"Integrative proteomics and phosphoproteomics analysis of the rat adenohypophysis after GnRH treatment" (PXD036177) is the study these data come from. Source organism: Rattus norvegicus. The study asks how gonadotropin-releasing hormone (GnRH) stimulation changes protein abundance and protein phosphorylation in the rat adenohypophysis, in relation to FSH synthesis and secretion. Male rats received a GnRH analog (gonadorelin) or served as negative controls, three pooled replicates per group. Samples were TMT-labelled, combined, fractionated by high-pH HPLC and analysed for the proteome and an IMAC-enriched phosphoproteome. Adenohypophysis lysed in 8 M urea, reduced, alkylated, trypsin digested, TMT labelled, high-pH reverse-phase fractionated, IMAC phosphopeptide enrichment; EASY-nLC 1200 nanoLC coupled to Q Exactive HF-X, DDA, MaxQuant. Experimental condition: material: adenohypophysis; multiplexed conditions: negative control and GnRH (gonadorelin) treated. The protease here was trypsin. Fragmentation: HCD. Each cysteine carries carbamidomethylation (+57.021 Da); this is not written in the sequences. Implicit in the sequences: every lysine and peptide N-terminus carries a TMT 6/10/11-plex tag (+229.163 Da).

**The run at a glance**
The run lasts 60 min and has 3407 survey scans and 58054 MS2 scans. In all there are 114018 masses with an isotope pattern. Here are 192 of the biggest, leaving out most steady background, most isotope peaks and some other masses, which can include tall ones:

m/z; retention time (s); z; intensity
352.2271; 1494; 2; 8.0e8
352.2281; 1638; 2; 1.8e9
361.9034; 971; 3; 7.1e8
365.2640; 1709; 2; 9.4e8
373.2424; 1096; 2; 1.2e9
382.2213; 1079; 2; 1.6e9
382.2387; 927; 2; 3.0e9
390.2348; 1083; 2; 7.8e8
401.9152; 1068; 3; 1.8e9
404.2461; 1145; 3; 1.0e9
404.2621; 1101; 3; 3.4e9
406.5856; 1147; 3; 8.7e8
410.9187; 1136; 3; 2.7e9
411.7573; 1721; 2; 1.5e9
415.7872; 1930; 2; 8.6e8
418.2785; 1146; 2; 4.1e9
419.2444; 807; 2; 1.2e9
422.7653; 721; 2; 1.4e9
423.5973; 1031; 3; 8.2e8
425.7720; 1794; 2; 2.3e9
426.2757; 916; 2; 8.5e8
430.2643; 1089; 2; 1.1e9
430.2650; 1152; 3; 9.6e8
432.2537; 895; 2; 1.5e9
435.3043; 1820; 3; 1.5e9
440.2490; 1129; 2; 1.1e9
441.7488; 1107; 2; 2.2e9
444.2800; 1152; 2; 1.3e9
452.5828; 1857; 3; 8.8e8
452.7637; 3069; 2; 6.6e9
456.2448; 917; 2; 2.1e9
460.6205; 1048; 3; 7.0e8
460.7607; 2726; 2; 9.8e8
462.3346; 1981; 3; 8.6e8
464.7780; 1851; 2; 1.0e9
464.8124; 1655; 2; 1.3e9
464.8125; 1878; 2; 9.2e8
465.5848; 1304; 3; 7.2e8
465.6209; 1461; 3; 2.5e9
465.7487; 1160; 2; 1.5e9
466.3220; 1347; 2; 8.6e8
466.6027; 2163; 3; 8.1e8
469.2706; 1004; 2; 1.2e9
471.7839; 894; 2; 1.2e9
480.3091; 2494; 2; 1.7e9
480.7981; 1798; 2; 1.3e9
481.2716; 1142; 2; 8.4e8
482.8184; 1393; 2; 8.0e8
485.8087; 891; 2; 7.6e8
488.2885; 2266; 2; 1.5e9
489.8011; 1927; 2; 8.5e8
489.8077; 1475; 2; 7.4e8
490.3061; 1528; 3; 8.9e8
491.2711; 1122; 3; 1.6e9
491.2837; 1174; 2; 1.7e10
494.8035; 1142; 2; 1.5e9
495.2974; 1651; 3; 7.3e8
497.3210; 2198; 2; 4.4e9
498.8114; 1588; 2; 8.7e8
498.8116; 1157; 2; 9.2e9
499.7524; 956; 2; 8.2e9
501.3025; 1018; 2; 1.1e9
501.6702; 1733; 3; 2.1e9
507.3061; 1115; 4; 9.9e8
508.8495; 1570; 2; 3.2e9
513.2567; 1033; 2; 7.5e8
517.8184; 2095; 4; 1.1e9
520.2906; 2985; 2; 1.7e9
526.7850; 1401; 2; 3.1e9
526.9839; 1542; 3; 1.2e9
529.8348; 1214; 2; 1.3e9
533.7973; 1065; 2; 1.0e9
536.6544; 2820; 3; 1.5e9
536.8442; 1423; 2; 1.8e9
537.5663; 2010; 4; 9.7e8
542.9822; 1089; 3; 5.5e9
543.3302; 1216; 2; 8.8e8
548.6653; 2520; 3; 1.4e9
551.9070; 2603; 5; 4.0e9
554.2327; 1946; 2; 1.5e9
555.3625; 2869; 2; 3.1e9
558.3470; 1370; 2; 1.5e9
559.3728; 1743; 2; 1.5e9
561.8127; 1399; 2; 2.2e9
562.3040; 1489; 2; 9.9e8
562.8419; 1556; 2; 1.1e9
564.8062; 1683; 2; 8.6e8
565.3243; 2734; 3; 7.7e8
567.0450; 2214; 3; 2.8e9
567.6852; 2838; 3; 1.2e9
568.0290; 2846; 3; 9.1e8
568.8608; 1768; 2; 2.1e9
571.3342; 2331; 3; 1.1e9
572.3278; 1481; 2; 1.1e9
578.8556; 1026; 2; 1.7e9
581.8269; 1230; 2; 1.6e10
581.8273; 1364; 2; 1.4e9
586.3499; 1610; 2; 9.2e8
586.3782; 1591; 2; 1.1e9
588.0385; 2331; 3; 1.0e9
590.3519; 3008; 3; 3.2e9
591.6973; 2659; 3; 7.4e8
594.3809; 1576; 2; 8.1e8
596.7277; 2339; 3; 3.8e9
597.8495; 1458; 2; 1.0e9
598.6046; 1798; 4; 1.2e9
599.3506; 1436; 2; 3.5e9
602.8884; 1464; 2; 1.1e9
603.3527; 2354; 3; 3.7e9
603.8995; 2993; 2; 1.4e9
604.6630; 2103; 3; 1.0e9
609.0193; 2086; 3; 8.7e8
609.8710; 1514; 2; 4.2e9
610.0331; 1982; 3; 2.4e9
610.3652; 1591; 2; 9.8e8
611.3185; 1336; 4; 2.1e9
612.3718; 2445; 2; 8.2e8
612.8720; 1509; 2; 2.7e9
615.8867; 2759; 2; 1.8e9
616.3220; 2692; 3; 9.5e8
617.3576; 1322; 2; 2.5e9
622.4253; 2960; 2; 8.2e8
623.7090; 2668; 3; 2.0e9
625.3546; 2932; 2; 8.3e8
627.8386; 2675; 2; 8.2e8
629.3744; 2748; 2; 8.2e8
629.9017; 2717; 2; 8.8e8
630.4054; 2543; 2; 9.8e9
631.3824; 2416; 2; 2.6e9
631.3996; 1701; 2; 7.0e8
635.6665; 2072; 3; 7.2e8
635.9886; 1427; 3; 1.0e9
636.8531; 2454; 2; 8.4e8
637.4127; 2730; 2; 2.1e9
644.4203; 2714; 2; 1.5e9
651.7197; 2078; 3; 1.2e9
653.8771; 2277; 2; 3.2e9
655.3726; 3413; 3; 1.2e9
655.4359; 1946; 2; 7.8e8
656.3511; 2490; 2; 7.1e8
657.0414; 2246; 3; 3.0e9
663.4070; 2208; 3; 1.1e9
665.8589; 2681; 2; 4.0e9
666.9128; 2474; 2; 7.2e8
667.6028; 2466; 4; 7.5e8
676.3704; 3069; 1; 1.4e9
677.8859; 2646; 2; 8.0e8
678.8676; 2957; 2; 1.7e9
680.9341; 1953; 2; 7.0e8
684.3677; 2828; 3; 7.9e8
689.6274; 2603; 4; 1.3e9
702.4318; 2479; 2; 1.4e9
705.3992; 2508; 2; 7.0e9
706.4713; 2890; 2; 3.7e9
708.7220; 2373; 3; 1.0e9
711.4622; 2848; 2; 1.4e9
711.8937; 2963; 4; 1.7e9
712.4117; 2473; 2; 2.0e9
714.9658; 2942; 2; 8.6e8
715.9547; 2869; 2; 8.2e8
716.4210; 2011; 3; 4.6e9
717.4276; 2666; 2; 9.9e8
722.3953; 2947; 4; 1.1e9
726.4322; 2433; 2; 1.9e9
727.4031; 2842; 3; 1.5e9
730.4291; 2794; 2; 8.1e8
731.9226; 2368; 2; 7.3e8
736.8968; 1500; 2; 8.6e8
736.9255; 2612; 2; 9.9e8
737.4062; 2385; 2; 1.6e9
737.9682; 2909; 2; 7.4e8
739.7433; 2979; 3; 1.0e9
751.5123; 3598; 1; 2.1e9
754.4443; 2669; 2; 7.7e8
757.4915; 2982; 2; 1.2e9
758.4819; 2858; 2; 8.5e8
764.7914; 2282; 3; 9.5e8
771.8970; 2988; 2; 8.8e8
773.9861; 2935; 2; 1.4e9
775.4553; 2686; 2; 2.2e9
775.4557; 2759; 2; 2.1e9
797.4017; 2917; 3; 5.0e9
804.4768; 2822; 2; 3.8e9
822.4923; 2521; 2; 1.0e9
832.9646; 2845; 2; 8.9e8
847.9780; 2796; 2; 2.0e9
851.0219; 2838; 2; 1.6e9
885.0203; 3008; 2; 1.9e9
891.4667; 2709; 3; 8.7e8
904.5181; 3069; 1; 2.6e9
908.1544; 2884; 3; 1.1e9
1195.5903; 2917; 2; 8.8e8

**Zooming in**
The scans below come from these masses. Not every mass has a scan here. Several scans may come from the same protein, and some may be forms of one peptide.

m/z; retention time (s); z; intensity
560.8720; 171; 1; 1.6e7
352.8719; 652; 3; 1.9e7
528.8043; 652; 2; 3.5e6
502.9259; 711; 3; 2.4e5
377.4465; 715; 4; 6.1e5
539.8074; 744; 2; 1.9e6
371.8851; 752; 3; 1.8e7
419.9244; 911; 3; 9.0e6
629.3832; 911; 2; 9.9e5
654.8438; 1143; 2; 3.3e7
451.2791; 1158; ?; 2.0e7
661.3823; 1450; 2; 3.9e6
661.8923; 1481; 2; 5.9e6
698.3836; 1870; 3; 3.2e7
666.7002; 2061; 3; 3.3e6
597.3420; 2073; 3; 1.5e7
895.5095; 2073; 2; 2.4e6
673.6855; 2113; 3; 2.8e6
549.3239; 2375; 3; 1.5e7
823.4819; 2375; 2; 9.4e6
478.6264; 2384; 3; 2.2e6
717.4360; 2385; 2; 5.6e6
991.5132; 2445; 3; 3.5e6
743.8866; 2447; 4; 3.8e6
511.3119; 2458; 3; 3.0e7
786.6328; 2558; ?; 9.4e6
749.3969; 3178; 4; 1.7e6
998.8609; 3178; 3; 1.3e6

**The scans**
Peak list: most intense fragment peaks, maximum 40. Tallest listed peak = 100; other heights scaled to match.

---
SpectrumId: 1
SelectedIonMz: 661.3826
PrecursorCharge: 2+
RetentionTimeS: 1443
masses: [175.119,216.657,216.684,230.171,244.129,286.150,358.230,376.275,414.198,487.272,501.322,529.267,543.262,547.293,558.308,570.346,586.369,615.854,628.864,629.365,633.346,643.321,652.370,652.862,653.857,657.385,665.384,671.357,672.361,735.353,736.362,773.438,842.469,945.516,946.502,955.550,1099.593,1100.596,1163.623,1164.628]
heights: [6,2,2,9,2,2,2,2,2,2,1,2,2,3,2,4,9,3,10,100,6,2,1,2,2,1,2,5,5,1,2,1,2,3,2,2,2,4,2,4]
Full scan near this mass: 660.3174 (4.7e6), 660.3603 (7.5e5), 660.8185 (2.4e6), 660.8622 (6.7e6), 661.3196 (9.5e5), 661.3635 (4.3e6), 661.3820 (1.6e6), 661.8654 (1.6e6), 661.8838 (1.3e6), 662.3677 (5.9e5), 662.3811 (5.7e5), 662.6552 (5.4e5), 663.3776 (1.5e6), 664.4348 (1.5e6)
Ion assignments: 376.275 = y1, 665.384 = y4, 358.230 = b1, 487.272 = b2, 558.308 = b3, 657.385 = b4, 946.502 = b7, 652.370 = parent-H2O++, 652.862 = parent-NH3++, 230.171 = intact tag
Leading candidate: QEAVSMAK - 90%
Source protein: Golgin subfamily A member 4 (Golga4, Q5U4E6)

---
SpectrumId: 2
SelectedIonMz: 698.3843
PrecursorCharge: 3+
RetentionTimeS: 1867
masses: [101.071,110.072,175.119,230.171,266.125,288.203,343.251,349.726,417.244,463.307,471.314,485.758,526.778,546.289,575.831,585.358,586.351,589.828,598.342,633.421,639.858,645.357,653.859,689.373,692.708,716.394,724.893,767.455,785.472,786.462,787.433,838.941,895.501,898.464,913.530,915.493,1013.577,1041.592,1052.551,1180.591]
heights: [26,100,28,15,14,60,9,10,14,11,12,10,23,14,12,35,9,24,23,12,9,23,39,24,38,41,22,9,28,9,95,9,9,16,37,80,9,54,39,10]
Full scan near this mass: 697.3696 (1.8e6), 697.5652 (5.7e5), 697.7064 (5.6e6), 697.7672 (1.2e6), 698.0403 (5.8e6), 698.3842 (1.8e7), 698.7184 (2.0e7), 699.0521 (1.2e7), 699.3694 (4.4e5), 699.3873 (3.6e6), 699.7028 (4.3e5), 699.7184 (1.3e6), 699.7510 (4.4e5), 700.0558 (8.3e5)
Ion assignments: 175.119 = y1, 288.203 = y2, 417.244 = y3, 546.289 = y4, 645.357 = y5, 716.394 = y6, 787.433 = y7, 915.493 = y8, 1052.551 = y9, 526.778 = y9++, 343.251 = b1, 471.314 = b2, 585.358 = b3, 785.472 = b5, 913.530 = b6, 1041.592 = b7, 589.828 = b8++, 653.859 = b9++, 689.373 = b10++, 724.893 = b11++, 838.941 = b13++, 898.464 = y8-NH3, 767.455 = b5-H2O, 692.708 = parent-NH3+++, 266.125 = QH internal, 101.071 = immonium Q, 110.072 = immonium H, 230.171 = intact tag
Leading candidate: LQNLSQQHQAAVEELR - 99%
Source protein: Golgin subfamily A member 4 (Golga4, Q5U4E6)

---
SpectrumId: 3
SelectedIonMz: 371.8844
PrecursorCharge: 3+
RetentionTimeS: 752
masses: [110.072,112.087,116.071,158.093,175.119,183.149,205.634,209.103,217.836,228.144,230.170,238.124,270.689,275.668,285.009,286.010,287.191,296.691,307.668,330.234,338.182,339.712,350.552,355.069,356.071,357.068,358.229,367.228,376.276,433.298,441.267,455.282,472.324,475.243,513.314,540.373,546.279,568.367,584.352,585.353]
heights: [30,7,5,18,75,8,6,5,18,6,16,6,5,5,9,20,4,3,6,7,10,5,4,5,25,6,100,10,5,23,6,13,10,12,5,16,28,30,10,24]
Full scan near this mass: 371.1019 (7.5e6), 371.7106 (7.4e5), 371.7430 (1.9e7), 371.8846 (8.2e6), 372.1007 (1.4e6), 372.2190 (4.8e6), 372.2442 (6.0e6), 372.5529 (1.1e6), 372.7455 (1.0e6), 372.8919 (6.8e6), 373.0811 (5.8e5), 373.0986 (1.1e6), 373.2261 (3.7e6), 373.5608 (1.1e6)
Ion assignments: 175.119 = y1, 338.182 = y2, 475.243 = y3, 238.124 = y3++, 546.279 = y4, 358.229 = b1, 455.282 = b2, 568.367 = b3, 158.093 = y1-NH3, 330.234 = a1, 540.373 = a3, 209.103 = AH internal, 110.072 = immonium H, 112.087 = immonium R-NH3, 230.170 = intact tag
Leading candidate: QPIAHYR - 99%
Source protein: Protein BEX1 (Bex1, Q3MKQ2) (or a close relative)

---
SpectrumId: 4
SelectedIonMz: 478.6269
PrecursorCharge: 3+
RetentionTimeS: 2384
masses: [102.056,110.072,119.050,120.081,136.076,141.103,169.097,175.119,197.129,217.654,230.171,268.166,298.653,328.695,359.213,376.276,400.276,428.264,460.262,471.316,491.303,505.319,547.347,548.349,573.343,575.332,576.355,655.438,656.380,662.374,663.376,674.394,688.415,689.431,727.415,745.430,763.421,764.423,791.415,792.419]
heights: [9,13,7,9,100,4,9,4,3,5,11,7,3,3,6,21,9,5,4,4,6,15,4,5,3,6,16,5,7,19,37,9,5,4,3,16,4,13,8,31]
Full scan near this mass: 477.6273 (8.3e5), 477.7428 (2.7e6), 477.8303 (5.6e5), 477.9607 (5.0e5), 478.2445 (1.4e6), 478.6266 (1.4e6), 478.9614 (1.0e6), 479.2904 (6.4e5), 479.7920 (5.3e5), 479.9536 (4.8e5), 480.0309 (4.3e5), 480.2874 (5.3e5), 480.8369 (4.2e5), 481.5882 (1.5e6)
Ion assignments: 376.276 = y1, 505.319 = y2, 576.355 = y3, 460.262 = b2, 573.343 = b3, 674.394 = b4, 745.430 = b5, 656.380 = b4-H2O, 727.415 = b5-H2O, 102.056 = immonium E, 230.171 = intact tag
Leading candidate: TELTALAEK - 98%
Source protein: Golgin subfamily A member 4 (Golga4, Q5U4E6)

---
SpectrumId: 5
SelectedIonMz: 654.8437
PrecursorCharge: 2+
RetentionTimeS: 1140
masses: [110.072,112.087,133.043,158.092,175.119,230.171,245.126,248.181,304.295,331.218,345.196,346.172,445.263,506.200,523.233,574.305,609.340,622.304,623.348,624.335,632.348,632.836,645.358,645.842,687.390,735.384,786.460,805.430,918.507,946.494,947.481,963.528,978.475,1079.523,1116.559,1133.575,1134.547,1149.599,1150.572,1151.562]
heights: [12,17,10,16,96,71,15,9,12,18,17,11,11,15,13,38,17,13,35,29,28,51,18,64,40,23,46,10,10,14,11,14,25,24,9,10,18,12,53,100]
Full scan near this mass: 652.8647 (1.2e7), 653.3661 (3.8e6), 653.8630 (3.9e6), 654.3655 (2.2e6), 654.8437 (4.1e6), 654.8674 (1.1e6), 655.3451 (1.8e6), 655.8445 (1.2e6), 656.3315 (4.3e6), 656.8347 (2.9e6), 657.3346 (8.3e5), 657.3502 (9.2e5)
Ion assignments: 175.119 = y1, 523.233 = y4, 622.304 = y5, 735.384 = y6, 978.475 = y8, 331.218 = b1, 445.263 = b2, 574.305 = b3, 687.390 = b4, 786.460 = b5, 946.494 = b6, 158.092 = y1-NH3, 245.126 = y2-NH3, 346.172 = y3-NH3, 506.200 = y4-NH3, 1116.559 = b8-H2O, 645.842 = parent-H2O++, 112.087 = immonium R-NH3, 133.043 = immonium C(cam), 230.171 = intact tag
Leading candidate: TNELVCTSR - 99%
Source protein: Golgin subfamily A member 4 (Golga4, Q5U4E6)

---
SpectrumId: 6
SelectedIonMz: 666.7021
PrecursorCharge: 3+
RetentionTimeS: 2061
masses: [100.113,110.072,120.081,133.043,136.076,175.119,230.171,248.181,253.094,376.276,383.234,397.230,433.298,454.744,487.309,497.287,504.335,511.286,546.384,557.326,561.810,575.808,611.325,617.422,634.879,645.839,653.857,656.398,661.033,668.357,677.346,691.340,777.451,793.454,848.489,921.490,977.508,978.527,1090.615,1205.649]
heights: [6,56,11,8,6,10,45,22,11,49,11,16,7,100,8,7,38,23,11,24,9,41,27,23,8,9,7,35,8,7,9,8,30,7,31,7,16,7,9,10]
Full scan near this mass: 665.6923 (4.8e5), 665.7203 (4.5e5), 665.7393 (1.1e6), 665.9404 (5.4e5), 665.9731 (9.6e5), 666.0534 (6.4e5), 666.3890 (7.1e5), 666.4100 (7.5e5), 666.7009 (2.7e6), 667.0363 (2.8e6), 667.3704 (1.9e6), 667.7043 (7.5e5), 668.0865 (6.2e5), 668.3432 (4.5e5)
Ion assignments: 376.276 = y1, 504.335 = y2, 617.422 = y3, 777.451 = y4, 848.489 = y5, 1090.615 = y7, 1205.649 = y8, 557.326 = b3, 656.398 = b4, 793.454 = b5, 397.230 = b5++, 454.744 = b6++, 511.286 = b7++, 575.808 = b8++, 611.325 = b9++, 691.340 = b10++, 487.309 = y2-NH3, 253.094 = HN[Deamidated] internal, 110.072 = immonium H, 133.043 = immonium C(cam), 230.171 = intact tag
Leading candidate: QAQVHN[Deamidated]LEACLQK - 99%
Source protein: Golgin subfamily A member 4 (Golga4, Q5U4E6)

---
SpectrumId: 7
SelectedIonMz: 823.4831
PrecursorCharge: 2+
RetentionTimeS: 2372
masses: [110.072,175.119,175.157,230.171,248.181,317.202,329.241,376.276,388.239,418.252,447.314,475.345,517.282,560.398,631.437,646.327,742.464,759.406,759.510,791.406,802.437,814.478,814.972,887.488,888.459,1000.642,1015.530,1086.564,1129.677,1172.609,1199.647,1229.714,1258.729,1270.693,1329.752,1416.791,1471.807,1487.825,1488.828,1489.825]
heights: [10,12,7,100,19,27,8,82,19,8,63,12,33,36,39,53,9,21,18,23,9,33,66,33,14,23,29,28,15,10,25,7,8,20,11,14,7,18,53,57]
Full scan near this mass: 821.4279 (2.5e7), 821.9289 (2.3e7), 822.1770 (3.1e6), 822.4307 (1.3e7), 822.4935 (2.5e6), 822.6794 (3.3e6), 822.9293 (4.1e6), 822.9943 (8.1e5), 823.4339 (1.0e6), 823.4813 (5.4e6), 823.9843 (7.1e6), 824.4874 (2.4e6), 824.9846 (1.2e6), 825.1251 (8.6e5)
Ion assignments: 376.276 = y1, 447.314 = y2, 560.398 = y3, 631.437 = y4, 1000.642 = y7, 1129.677 = y8, 1258.729 = y9, 1329.752 = y10, 317.202 = b1, 388.239 = b2, 517.282 = b3, 646.327 = b4, 759.406 = b5, 1015.530 = b7, 1086.564 = b8, 1199.647 = b9, 1270.693 = b10, 742.464 = y5-NH3, 814.478 = parent-H2O++, 814.972 = parent-NH3++, 230.171 = intact tag
Leading candidate: SAEELQQALAK - 99%
Source protein: Golgin subfamily A member 4 (Golga4, Q5U4E6)

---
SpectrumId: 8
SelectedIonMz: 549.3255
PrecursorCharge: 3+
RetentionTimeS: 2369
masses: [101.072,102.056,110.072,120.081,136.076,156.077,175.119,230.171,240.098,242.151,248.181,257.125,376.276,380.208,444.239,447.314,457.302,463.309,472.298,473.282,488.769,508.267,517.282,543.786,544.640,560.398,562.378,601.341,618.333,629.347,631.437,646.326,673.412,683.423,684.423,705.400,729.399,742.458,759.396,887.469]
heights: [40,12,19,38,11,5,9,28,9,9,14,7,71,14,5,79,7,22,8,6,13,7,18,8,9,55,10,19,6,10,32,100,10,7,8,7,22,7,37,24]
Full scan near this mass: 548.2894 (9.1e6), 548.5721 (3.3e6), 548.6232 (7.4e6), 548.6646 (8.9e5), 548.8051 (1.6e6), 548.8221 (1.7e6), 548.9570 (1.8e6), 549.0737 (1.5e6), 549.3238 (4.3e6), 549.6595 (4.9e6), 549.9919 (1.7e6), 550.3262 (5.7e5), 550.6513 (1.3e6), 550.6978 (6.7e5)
Same neutral mass as scan 7, at another charge and at about the same time. Shared peaks include scan 7's b3, b4, y1, y2, y3 and y4.
Ion assignments: 376.276 = y1, 447.314 = y2, 560.398 = y3, 631.437 = y4, 517.282 = b3, 646.326 = b4, 887.469 = b6, 618.333 = a4, 242.151 = LQ internal, 257.125 = QQ internal, 101.072 = immonium Q, 102.056 = immonium E, 230.171 = intact tag
Leading candidate: SAEELQQALAK - 99%
Source protein: Golgin subfamily A member 4 (Golga4, Q5U4E6)

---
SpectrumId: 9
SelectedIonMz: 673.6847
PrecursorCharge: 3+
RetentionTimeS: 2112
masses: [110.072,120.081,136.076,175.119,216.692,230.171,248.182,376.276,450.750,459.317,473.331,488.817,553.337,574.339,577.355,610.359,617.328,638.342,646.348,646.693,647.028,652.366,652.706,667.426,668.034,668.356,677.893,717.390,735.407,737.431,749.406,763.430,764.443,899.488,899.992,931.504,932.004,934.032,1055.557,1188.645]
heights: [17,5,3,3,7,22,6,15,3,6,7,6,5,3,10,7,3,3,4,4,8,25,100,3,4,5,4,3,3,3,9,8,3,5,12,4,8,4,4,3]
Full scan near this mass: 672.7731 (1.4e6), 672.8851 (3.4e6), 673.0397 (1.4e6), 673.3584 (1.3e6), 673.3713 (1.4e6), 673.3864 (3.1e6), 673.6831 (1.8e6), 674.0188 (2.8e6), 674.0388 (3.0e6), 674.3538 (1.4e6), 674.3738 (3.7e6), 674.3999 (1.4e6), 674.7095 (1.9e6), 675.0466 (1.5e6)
Ion assignments: 376.276 = y1, 577.355 = y3, 763.430 = y4, 450.750 = y5++, 1055.557 = b8-CH4SO, 110.072 = immonium H, 230.171 = intact tag
Leading candidate: M[Oxidation]SALEQVDHWSNK - 90%
Source protein: Golgin subfamily A member 4 (Golga4, Q5U4E6)

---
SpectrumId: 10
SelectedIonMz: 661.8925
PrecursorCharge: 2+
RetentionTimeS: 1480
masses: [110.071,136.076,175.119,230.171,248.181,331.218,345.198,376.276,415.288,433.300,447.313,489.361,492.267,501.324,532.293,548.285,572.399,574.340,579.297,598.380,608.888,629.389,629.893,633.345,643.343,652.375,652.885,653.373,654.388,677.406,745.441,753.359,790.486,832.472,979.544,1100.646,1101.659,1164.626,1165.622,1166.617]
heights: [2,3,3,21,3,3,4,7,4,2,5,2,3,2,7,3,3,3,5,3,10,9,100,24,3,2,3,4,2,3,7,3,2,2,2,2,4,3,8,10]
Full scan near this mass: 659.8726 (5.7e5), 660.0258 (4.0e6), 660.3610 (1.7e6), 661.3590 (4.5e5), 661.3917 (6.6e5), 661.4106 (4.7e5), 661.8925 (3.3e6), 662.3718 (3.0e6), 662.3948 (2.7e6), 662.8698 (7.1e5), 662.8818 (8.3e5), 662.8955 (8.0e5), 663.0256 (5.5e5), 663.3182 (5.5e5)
Ion assignments: 376.276 = y1, 447.313 = y2, 677.406 = y4, 790.486 = y5, 629.893 = parent-CH4SO++, 652.885 = parent-H2O++, 653.373 = parent-NH3++, 230.171 = intact tag
Leading candidate: GM[Oxidation]VITEAK - 90%
Source protein: Golgin subfamily A member 4 (Golga4, Q5U4E6)
Probably mixed in: DFSPSNAK, charge 2, m/z 662.37; its peaks: 492.267 = b2, 579.297 = b3, 745.441 = y5, 832.472 = y6, 979.544 = y7

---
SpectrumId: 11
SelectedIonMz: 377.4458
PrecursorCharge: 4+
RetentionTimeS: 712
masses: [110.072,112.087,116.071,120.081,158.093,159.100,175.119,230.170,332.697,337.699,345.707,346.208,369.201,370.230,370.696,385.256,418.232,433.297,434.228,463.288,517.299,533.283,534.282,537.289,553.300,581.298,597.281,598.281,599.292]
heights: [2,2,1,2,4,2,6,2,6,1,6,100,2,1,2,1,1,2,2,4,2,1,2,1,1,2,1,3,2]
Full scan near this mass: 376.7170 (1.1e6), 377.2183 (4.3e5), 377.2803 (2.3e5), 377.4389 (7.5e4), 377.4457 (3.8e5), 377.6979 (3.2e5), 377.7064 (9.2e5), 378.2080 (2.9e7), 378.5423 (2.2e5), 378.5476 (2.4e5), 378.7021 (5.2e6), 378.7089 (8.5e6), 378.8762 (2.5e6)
Ion assignments: 175.119 = y1, 385.256 = y3, 158.093 = y1-NH3, 110.072 = immonium H, 112.087 = immonium R-NH3, 230.170 = intact tag
Leading candidate: CANHHCIPLR - 60%
Source protein: Low-density lipoprotein receptor-related protein 2 (Lrp2, P98158), if the peptide is right

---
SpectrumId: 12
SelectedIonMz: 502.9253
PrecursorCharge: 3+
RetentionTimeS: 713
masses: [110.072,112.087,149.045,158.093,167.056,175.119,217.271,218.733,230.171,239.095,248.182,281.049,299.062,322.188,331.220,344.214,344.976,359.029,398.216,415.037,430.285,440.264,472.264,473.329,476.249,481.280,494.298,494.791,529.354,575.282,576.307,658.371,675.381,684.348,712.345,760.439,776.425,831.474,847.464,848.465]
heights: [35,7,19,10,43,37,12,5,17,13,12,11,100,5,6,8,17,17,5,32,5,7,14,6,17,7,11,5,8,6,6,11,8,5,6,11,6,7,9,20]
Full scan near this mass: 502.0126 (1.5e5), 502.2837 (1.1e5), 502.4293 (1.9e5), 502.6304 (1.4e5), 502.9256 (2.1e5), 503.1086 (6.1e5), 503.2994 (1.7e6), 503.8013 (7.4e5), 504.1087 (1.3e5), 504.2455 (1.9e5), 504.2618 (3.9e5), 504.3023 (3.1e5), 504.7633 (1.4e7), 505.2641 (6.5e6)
Ion assignments: 175.119 = y1, 658.371 = y5, 398.216 = y6++, 575.282 = b3, 712.345 = b4, 158.093 = y1-NH3, 684.348 = a4, 110.072 = immonium H, 112.087 = immonium R-NH3, 230.171 = intact tag
Leading candidate: CANHHCIPLR - 90%
Source protein: Low-density lipoprotein receptor-related protein 2 (Lrp2, P98158)
Probably mixed in: TVVSGSAR, charge 2, m/z 503.30; its peaks: 430.285 = b2, 529.354 = b3, 576.307 = y6, 675.381 = y7, 760.439 = b6, 831.474 = b7

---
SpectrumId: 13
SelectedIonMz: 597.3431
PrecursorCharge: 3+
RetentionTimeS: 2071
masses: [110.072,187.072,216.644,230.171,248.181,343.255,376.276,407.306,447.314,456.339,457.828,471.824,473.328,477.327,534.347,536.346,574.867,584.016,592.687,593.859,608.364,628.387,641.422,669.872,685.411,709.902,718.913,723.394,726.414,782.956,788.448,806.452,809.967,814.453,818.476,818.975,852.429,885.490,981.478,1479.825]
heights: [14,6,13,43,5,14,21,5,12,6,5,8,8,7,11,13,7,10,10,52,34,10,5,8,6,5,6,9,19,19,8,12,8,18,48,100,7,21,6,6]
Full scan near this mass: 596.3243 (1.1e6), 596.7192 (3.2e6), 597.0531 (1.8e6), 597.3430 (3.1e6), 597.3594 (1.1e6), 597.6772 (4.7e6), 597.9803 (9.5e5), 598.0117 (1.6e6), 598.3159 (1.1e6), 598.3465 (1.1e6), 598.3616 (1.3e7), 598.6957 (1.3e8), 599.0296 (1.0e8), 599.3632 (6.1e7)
Ion assignments: 376.276 = y1, 447.314 = y2, 534.347 = y3, 806.452 = y7, 343.255 = b1, 628.387 = b4, 685.411 = b5, 814.453 = b6, 885.490 = b7, 788.448 = y7-H2O, 230.171 = intact tag
Leading candidate: LEGVGEAVGGGTSAK - 99%
Source protein: Golgin subfamily A member 4 (Golga4, Q5U4E6)

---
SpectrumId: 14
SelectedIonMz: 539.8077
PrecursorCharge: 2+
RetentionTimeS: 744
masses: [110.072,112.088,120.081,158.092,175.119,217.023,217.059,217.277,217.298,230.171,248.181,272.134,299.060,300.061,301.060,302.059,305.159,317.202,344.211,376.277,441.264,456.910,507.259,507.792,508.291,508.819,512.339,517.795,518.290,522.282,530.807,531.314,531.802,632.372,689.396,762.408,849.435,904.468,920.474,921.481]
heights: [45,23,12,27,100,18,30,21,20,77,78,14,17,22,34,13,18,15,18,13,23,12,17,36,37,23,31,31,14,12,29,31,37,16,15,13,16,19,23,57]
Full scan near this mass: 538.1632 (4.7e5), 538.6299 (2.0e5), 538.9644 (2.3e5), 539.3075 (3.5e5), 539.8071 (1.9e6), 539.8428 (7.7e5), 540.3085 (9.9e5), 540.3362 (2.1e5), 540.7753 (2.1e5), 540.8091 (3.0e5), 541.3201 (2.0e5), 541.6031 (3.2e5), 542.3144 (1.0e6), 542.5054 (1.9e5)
Ion assignments: 175.119 = y1, 762.408 = y7, 317.202 = b1, 632.372 = b4, 689.396 = b5, 158.092 = y1-NH3, 272.134 = y2-NH3, 530.807 = parent-H2O++, 112.088 = immonium R-NH3, 230.171 = intact tag
Leading candidate: STLTGTNR - 98%
Source protein: Low-density lipoprotein receptor-related protein 2 (Lrp2, P98158)

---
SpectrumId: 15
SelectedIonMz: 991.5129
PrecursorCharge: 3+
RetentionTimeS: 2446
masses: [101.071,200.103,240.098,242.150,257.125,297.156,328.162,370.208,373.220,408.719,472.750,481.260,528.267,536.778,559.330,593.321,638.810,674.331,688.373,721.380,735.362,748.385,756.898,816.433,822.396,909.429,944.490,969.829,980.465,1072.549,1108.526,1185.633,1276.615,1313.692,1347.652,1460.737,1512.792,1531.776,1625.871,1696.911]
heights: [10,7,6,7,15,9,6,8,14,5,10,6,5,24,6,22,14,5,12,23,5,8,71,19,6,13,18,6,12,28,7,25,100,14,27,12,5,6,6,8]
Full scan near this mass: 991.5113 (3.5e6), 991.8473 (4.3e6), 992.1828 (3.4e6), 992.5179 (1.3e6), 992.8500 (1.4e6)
Ion assignments: 373.220 = y3, 735.362 = y7, 822.396 = y8, 909.429 = y9, 980.465 = y10, 1108.526 = y11, 1276.615 = y13, 638.810 = y13++, 1347.652 = y14, 674.331 = y14++, 1460.737 = y15, 1531.776 = y16, 559.330 = b3, 688.373 = b4, 816.433 = b5, 944.490 = b6, 1072.549 = b7, 1185.633 = b8, 1313.692 = b9, 1512.792 = b11, 1625.871 = b12, 1696.911 = b13, 200.103 = QA internal, 242.150 = QL internal, 257.125 = QQ internal, 297.156 = PAQ internal, 328.162 = QQA internal, 370.208 = QQL internal, 101.071 = immonium Q
Leading candidate: ISEEQQQLQQALAPAQASSSSSTPTR - 99%
Source protein: Golgin subfamily A member 4 (Golga4, Q5U4E6)

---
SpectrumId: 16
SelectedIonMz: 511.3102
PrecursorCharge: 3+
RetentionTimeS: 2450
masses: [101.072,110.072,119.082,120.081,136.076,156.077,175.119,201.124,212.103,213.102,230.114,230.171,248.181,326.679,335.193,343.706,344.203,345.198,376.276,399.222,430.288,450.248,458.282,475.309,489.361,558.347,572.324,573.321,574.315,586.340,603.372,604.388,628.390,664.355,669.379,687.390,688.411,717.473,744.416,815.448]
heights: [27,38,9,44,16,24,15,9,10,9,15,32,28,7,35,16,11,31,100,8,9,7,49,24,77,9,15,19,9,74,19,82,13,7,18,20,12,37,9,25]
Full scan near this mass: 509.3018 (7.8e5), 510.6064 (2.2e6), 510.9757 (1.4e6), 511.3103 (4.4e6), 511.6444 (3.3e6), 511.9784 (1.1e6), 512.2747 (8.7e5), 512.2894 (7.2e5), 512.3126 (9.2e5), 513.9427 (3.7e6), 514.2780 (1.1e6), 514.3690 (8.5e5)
Ion assignments: 376.276 = y1, 489.361 = y2, 604.388 = y3, 717.473 = y4, 345.198 = b1, 458.282 = b2, 586.340 = b3, 687.390 = b4, 815.448 = b5, 669.379 = b4-H2O, 430.288 = a2, 558.347 = a3, 212.103 = QT-H2O internal, 230.114 = QT internal, 101.072 = immonium Q, 230.171 = intact tag
Leading candidate: DLQTQLDLK - 99%
Source protein: Golgin subfamily A member 4 (Golga4, Q5U4E6)

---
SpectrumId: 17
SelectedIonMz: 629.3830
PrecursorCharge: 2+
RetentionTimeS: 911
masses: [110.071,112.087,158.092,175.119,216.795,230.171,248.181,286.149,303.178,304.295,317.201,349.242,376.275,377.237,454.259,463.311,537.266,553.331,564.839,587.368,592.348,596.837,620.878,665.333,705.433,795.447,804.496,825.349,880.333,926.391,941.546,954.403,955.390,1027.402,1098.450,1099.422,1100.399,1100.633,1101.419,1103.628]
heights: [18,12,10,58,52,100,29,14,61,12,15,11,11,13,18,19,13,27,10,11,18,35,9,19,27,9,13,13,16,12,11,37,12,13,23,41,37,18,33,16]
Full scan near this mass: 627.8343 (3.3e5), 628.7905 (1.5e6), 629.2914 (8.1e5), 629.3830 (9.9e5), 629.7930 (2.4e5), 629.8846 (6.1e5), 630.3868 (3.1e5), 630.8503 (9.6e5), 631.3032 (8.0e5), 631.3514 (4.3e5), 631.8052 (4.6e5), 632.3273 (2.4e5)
Ion assignments: 376.275 = y1, 463.311 = y2, 592.348 = y3, 705.433 = y4, 804.496 = y5, 941.546 = y6, 317.201 = b1, 454.259 = b2, 553.331 = b3, 795.447 = b5, 620.878 = parent-NH3++, 110.071 = immonium H, 230.171 = intact tag
Leading candidate: SHVIESK - 99%
Source protein: Golgin subfamily A member 4 (Golga4, Q5U4E6)

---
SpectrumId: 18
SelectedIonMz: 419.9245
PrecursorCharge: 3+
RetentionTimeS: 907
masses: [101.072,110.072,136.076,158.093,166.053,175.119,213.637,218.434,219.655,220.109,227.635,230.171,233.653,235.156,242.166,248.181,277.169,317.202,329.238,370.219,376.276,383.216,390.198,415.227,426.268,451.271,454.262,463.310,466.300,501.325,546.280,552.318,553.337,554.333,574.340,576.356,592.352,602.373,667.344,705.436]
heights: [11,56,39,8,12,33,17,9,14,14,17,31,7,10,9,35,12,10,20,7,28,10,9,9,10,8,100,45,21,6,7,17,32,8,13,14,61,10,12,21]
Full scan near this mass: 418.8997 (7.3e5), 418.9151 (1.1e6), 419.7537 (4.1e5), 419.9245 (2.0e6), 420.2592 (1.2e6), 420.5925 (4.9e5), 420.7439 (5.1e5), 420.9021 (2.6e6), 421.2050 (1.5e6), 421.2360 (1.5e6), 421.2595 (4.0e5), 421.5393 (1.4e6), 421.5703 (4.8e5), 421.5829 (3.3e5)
The same neutral mass as scan 17, at another charge and at about the same time. Shared peaks include scan 17's b1, b2, y1, y2, y3 and y4.
Ion assignments: 376.276 = y1, 463.310 = y2, 592.352 = y3, 705.436 = y4, 317.202 = b1, 454.262 = b2, 227.635 = b2++, 277.169 = b3++, 574.340 = y3-H2O, 426.268 = a2, 110.072 = immonium H, 230.171 = intact tag
Leading candidate: SHVIESK - 99%
Source protein: Golgin subfamily A member 4 (Golga4, Q5U4E6)

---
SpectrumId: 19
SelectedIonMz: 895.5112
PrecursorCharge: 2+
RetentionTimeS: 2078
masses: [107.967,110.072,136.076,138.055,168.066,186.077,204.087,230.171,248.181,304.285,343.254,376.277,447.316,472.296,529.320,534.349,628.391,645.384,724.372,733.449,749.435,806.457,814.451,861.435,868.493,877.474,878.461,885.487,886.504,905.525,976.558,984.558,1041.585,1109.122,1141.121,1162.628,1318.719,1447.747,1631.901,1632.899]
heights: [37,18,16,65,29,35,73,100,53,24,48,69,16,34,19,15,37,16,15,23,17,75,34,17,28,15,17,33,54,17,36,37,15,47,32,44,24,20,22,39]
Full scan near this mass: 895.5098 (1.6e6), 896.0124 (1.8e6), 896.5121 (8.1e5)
The same neutral mass as scan 13, at another charge and at about the same time. The peaks in common include scan 13's b1, b4, b6, b7, y1, y2, y3 and y7.
Ion assignments: 376.277 = y1, 447.316 = y2, 534.349 = y3, 749.435 = y6, 806.457 = y7, 905.525 = y8, 976.558 = y9, 1162.628 = y11, 1318.719 = y13, 1447.747 = y14, 343.254 = b1, 472.296 = b2, 529.320 = b3, 628.391 = b4, 814.451 = b6, 885.487 = b7, 984.558 = b8, 1041.585 = b9, 886.504 = parent-H2O++, 230.171 = intact tag
Leading candidate: LEGVGEAVGGGTSAK - 99%
Source protein: Golgin subfamily A member 4 (Golga4, Q5U4E6)

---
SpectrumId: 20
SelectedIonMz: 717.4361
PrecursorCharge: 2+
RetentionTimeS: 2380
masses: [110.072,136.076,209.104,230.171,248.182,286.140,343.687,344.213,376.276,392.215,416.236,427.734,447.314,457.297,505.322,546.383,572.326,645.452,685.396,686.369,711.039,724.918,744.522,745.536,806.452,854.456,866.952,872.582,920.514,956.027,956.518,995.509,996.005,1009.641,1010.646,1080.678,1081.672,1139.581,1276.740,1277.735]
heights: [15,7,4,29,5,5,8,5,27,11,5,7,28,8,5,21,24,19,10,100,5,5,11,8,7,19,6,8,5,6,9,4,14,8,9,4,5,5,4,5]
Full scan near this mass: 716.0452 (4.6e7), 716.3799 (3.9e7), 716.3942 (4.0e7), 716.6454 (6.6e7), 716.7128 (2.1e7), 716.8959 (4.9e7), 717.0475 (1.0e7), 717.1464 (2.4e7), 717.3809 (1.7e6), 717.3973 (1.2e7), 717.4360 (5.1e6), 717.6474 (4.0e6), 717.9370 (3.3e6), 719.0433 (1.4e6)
Ion assignments: 376.276 = y1, 505.322 = y2, 230.171 = intact tag
Leading candidate: TELTALAEK - 70% or NIANTLMAK - 5%
Source protein: Golgin subfamily A member 4 (Golga4, Q5U4E6), if the peptide is right
Probably mixed in: NIDNPAVADIYTEHAHQVVVAK, charge 4, m/z 716.39; its peaks: 447.314 = y2, 457.297 = b2, 546.383 = y3, 572.326 = b3, 645.452 = y4, 686.369 = b4, 744.522 = y5, 854.456 = b6, 872.582 = y6, 1009.641 = y7, 1080.678 = y8

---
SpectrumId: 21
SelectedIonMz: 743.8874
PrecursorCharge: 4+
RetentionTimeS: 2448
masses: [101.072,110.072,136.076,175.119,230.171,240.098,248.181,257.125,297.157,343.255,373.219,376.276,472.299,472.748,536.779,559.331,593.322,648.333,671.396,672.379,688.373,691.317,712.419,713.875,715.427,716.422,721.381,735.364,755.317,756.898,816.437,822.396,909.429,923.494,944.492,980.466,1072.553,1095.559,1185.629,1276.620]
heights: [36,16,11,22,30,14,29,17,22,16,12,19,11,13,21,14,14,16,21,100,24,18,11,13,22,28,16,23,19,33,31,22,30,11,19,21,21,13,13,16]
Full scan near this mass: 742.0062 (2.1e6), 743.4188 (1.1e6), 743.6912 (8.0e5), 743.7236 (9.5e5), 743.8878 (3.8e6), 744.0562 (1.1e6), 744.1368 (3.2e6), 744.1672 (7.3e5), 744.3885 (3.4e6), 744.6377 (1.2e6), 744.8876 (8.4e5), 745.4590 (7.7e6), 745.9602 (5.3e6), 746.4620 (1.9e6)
Same neutral mass as scan 15, at another charge and at about the same time. Recurring here: scan 15's b7, b8, y3, y7, y8, y9, y10 and y13.
Ion assignments: 175.119 = y1, 373.219 = y3, 648.333 = y6, 735.364 = y7, 822.396 = y8, 909.429 = y9, 980.466 = y10, 1276.620 = y13, 343.255 = b1, 559.331 = b3, 688.373 = b4, 816.437 = b5, 944.492 = b6, 1072.553 = b7, 1185.629 = b8, 297.157 = PAQ internal, 101.072 = immonium Q, 230.171 = intact tag
Leading candidate: ISEEQQQLQQALAPAQASSSSSTPTR - 99%
Source protein: Golgin subfamily A member 4 (Golga4, Q5U4E6)

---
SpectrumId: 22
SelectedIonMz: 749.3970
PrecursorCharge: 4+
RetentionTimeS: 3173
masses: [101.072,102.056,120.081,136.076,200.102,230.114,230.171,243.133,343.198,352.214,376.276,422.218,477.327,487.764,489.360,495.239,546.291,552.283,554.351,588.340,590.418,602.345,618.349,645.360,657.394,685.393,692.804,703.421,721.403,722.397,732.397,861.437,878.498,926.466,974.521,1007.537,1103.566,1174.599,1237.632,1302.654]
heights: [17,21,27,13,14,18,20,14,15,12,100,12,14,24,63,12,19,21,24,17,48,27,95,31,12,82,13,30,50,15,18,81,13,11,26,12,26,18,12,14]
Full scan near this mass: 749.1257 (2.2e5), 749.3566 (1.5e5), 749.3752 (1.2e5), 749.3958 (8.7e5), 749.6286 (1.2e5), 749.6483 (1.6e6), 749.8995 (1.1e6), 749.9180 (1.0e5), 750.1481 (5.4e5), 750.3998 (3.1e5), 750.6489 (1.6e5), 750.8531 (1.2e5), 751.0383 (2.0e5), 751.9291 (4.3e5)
Ion assignments: 376.276 = y1, 489.360 = y2, 878.498 = y5, 1007.537 = y6, 1237.632 = y8, 546.291 = b3, 645.360 = b4, 732.397 = b5, 861.437 = b6, 974.521 = b7, 1103.566 = b8, 1174.599 = b9, 1302.654 = b10, 200.102 = AQ internal, 230.114 = TQ internal, 243.133 = EL internal, 343.198 = QLT internal, 101.072 = immonium Q, 102.056 = immonium E, 230.171 = intact tag
Leading candidate: MGQVSELEAQLTQLTEEQCTLK - 99%
Source protein: Golgin subfamily A member 4 (Golga4, Q5U4E6)

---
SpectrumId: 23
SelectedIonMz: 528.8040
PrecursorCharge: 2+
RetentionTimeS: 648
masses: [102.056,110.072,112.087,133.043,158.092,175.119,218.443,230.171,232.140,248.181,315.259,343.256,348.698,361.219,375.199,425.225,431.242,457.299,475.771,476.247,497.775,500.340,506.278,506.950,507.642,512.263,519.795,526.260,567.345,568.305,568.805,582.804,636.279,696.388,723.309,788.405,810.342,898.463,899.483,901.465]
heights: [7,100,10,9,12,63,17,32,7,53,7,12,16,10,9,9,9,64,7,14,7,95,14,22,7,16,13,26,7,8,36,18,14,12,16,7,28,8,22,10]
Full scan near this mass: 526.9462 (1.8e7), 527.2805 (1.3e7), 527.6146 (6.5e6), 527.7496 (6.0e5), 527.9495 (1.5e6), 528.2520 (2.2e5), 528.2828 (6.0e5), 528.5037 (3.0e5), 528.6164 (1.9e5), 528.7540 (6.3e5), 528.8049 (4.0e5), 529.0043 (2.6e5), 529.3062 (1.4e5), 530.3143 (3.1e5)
Ion assignments: 175.119 = y1, 361.219 = y3, 567.345 = b3, 696.388 = b4, 348.698 = b4++, 158.092 = y1-NH3, 519.795 = parent-H2O++, 102.056 = immonium E, 110.072 = immonium H, 112.087 = immonium R-NH3, 230.171 = intact tag
Leading candidate: SLHEVSR - 90%
Source protein: Golgin subfamily A member 4 (Golga4, Q5U4E6)

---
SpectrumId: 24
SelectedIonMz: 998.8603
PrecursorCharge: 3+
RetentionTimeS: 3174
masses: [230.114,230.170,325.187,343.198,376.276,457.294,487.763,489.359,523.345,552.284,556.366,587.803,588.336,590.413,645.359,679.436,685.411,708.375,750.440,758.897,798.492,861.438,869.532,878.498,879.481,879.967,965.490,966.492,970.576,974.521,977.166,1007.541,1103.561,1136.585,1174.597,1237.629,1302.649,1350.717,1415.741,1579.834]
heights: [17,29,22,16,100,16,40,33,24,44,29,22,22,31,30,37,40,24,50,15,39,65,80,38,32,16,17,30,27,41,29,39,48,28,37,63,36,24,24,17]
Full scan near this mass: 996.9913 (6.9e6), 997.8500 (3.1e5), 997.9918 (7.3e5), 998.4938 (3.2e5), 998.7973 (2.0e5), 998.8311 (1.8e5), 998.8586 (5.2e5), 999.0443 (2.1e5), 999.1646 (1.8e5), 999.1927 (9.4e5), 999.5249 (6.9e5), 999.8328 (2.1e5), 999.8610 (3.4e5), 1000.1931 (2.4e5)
Same neutral mass as scan 22, at another charge and at about the same time. The peaks in common include that scan's b8, b9, b10, y1, y2, y5, y6 and y8.
Ion assignments: 376.276 = y1, 489.359 = y2, 590.413 = y3, 750.440 = y4, 878.498 = y5, 1007.541 = y6, 1136.585 = y7, 1237.629 = y8, 1350.717 = y9, 1579.834 = y11, 645.359 = b4, 861.438 = b6, 974.521 = b7, 1103.561 = b8, 1174.597 = b9, 1302.649 = b10, 1415.741 = b11, 230.114 = TQ internal, 325.187 = QLT-H2O internal, 343.198 = QLT internal, 230.170 = intact tag
Leading candidate: MGQVSELEAQLTQLTEEQCTLK - 99%
Source protein: Golgin subfamily A member 4 (Golga4, Q5U4E6)

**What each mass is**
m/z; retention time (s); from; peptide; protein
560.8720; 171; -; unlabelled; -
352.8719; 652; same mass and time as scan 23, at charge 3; SLHEVSR; Golga4
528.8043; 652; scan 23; SLHEVSR; Golga4
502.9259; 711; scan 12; CANHHCIPLR; Lrp2
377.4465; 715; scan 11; CANHHCIPLR (uncertain); Lrp2, if the peptide is right
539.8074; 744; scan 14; STLTGTNR; Lrp2
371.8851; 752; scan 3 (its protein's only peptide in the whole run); QPIAHYR; Bex1 (or a close relative) (rests on one peptide)
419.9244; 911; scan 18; SHVIESK; Golga4
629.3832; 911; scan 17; SHVIESK; Golga4
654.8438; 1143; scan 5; TNELVCTSR; Golga4
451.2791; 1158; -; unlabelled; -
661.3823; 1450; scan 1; QEAVSMAK; Golga4
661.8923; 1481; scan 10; GM[Oxidation]VITEAK; Golga4
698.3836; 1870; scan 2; LQNLSQQHQAAVEELR; Golga4
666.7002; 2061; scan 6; QAQVHN[Deamidated]LEACLQK; Golga4
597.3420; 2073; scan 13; LEGVGEAVGGGTSAK; Golga4
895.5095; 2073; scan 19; LEGVGEAVGGGTSAK; Golga4
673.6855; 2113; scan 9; M[Oxidation]SALEQVDHWSNK; Golga4
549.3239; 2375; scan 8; SAEELQQALAK; Golga4
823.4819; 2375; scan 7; SAEELQQALAK; Golga4
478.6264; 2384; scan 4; TELTALAEK; Golga4
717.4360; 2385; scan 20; TELTALAEK (uncertain); Golga4, if the peptide is right
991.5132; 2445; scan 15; ISEEQQQLQQALAPAQASSSSSTPTR; Golga4
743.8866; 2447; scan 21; ISEEQQQLQQALAPAQASSSSSTPTR; Golga4
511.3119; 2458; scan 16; DLQTQLDLK; Golga4
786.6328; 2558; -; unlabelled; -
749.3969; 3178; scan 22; MGQVSELEAQLTQLTEEQCTLK; Golga4
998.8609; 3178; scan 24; MGQVSELEAQLTQLTEEQCTLK; Golga4

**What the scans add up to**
- Scans 1, 2, 4, 5, 6, 7, 8, 9, 10, 13, 15, 16, 17, 18, 19, 21, 22, 23 and 24: 14 peptides of Golgin subfamily A member 4 (Golga4, Q5U4E6). These scans cover residues 9-34, 312-326, 410-417, 511-518, 649-657, 677-692, 822-845, 1231-1237, 1273-1281, 1309-1330, 1470-1482, 1503-1511 and 1942-1948 of its 2259 residues. Scan 20 may belong here too.
- Scans 12 and 14: 2 peptides of Low-density lipoprotein receptor-related protein 2 (Lrp2, P98158). These scans cover residues 2579-2586 and 3729-3738 of its 4660 residues. Scan 11 may belong here too.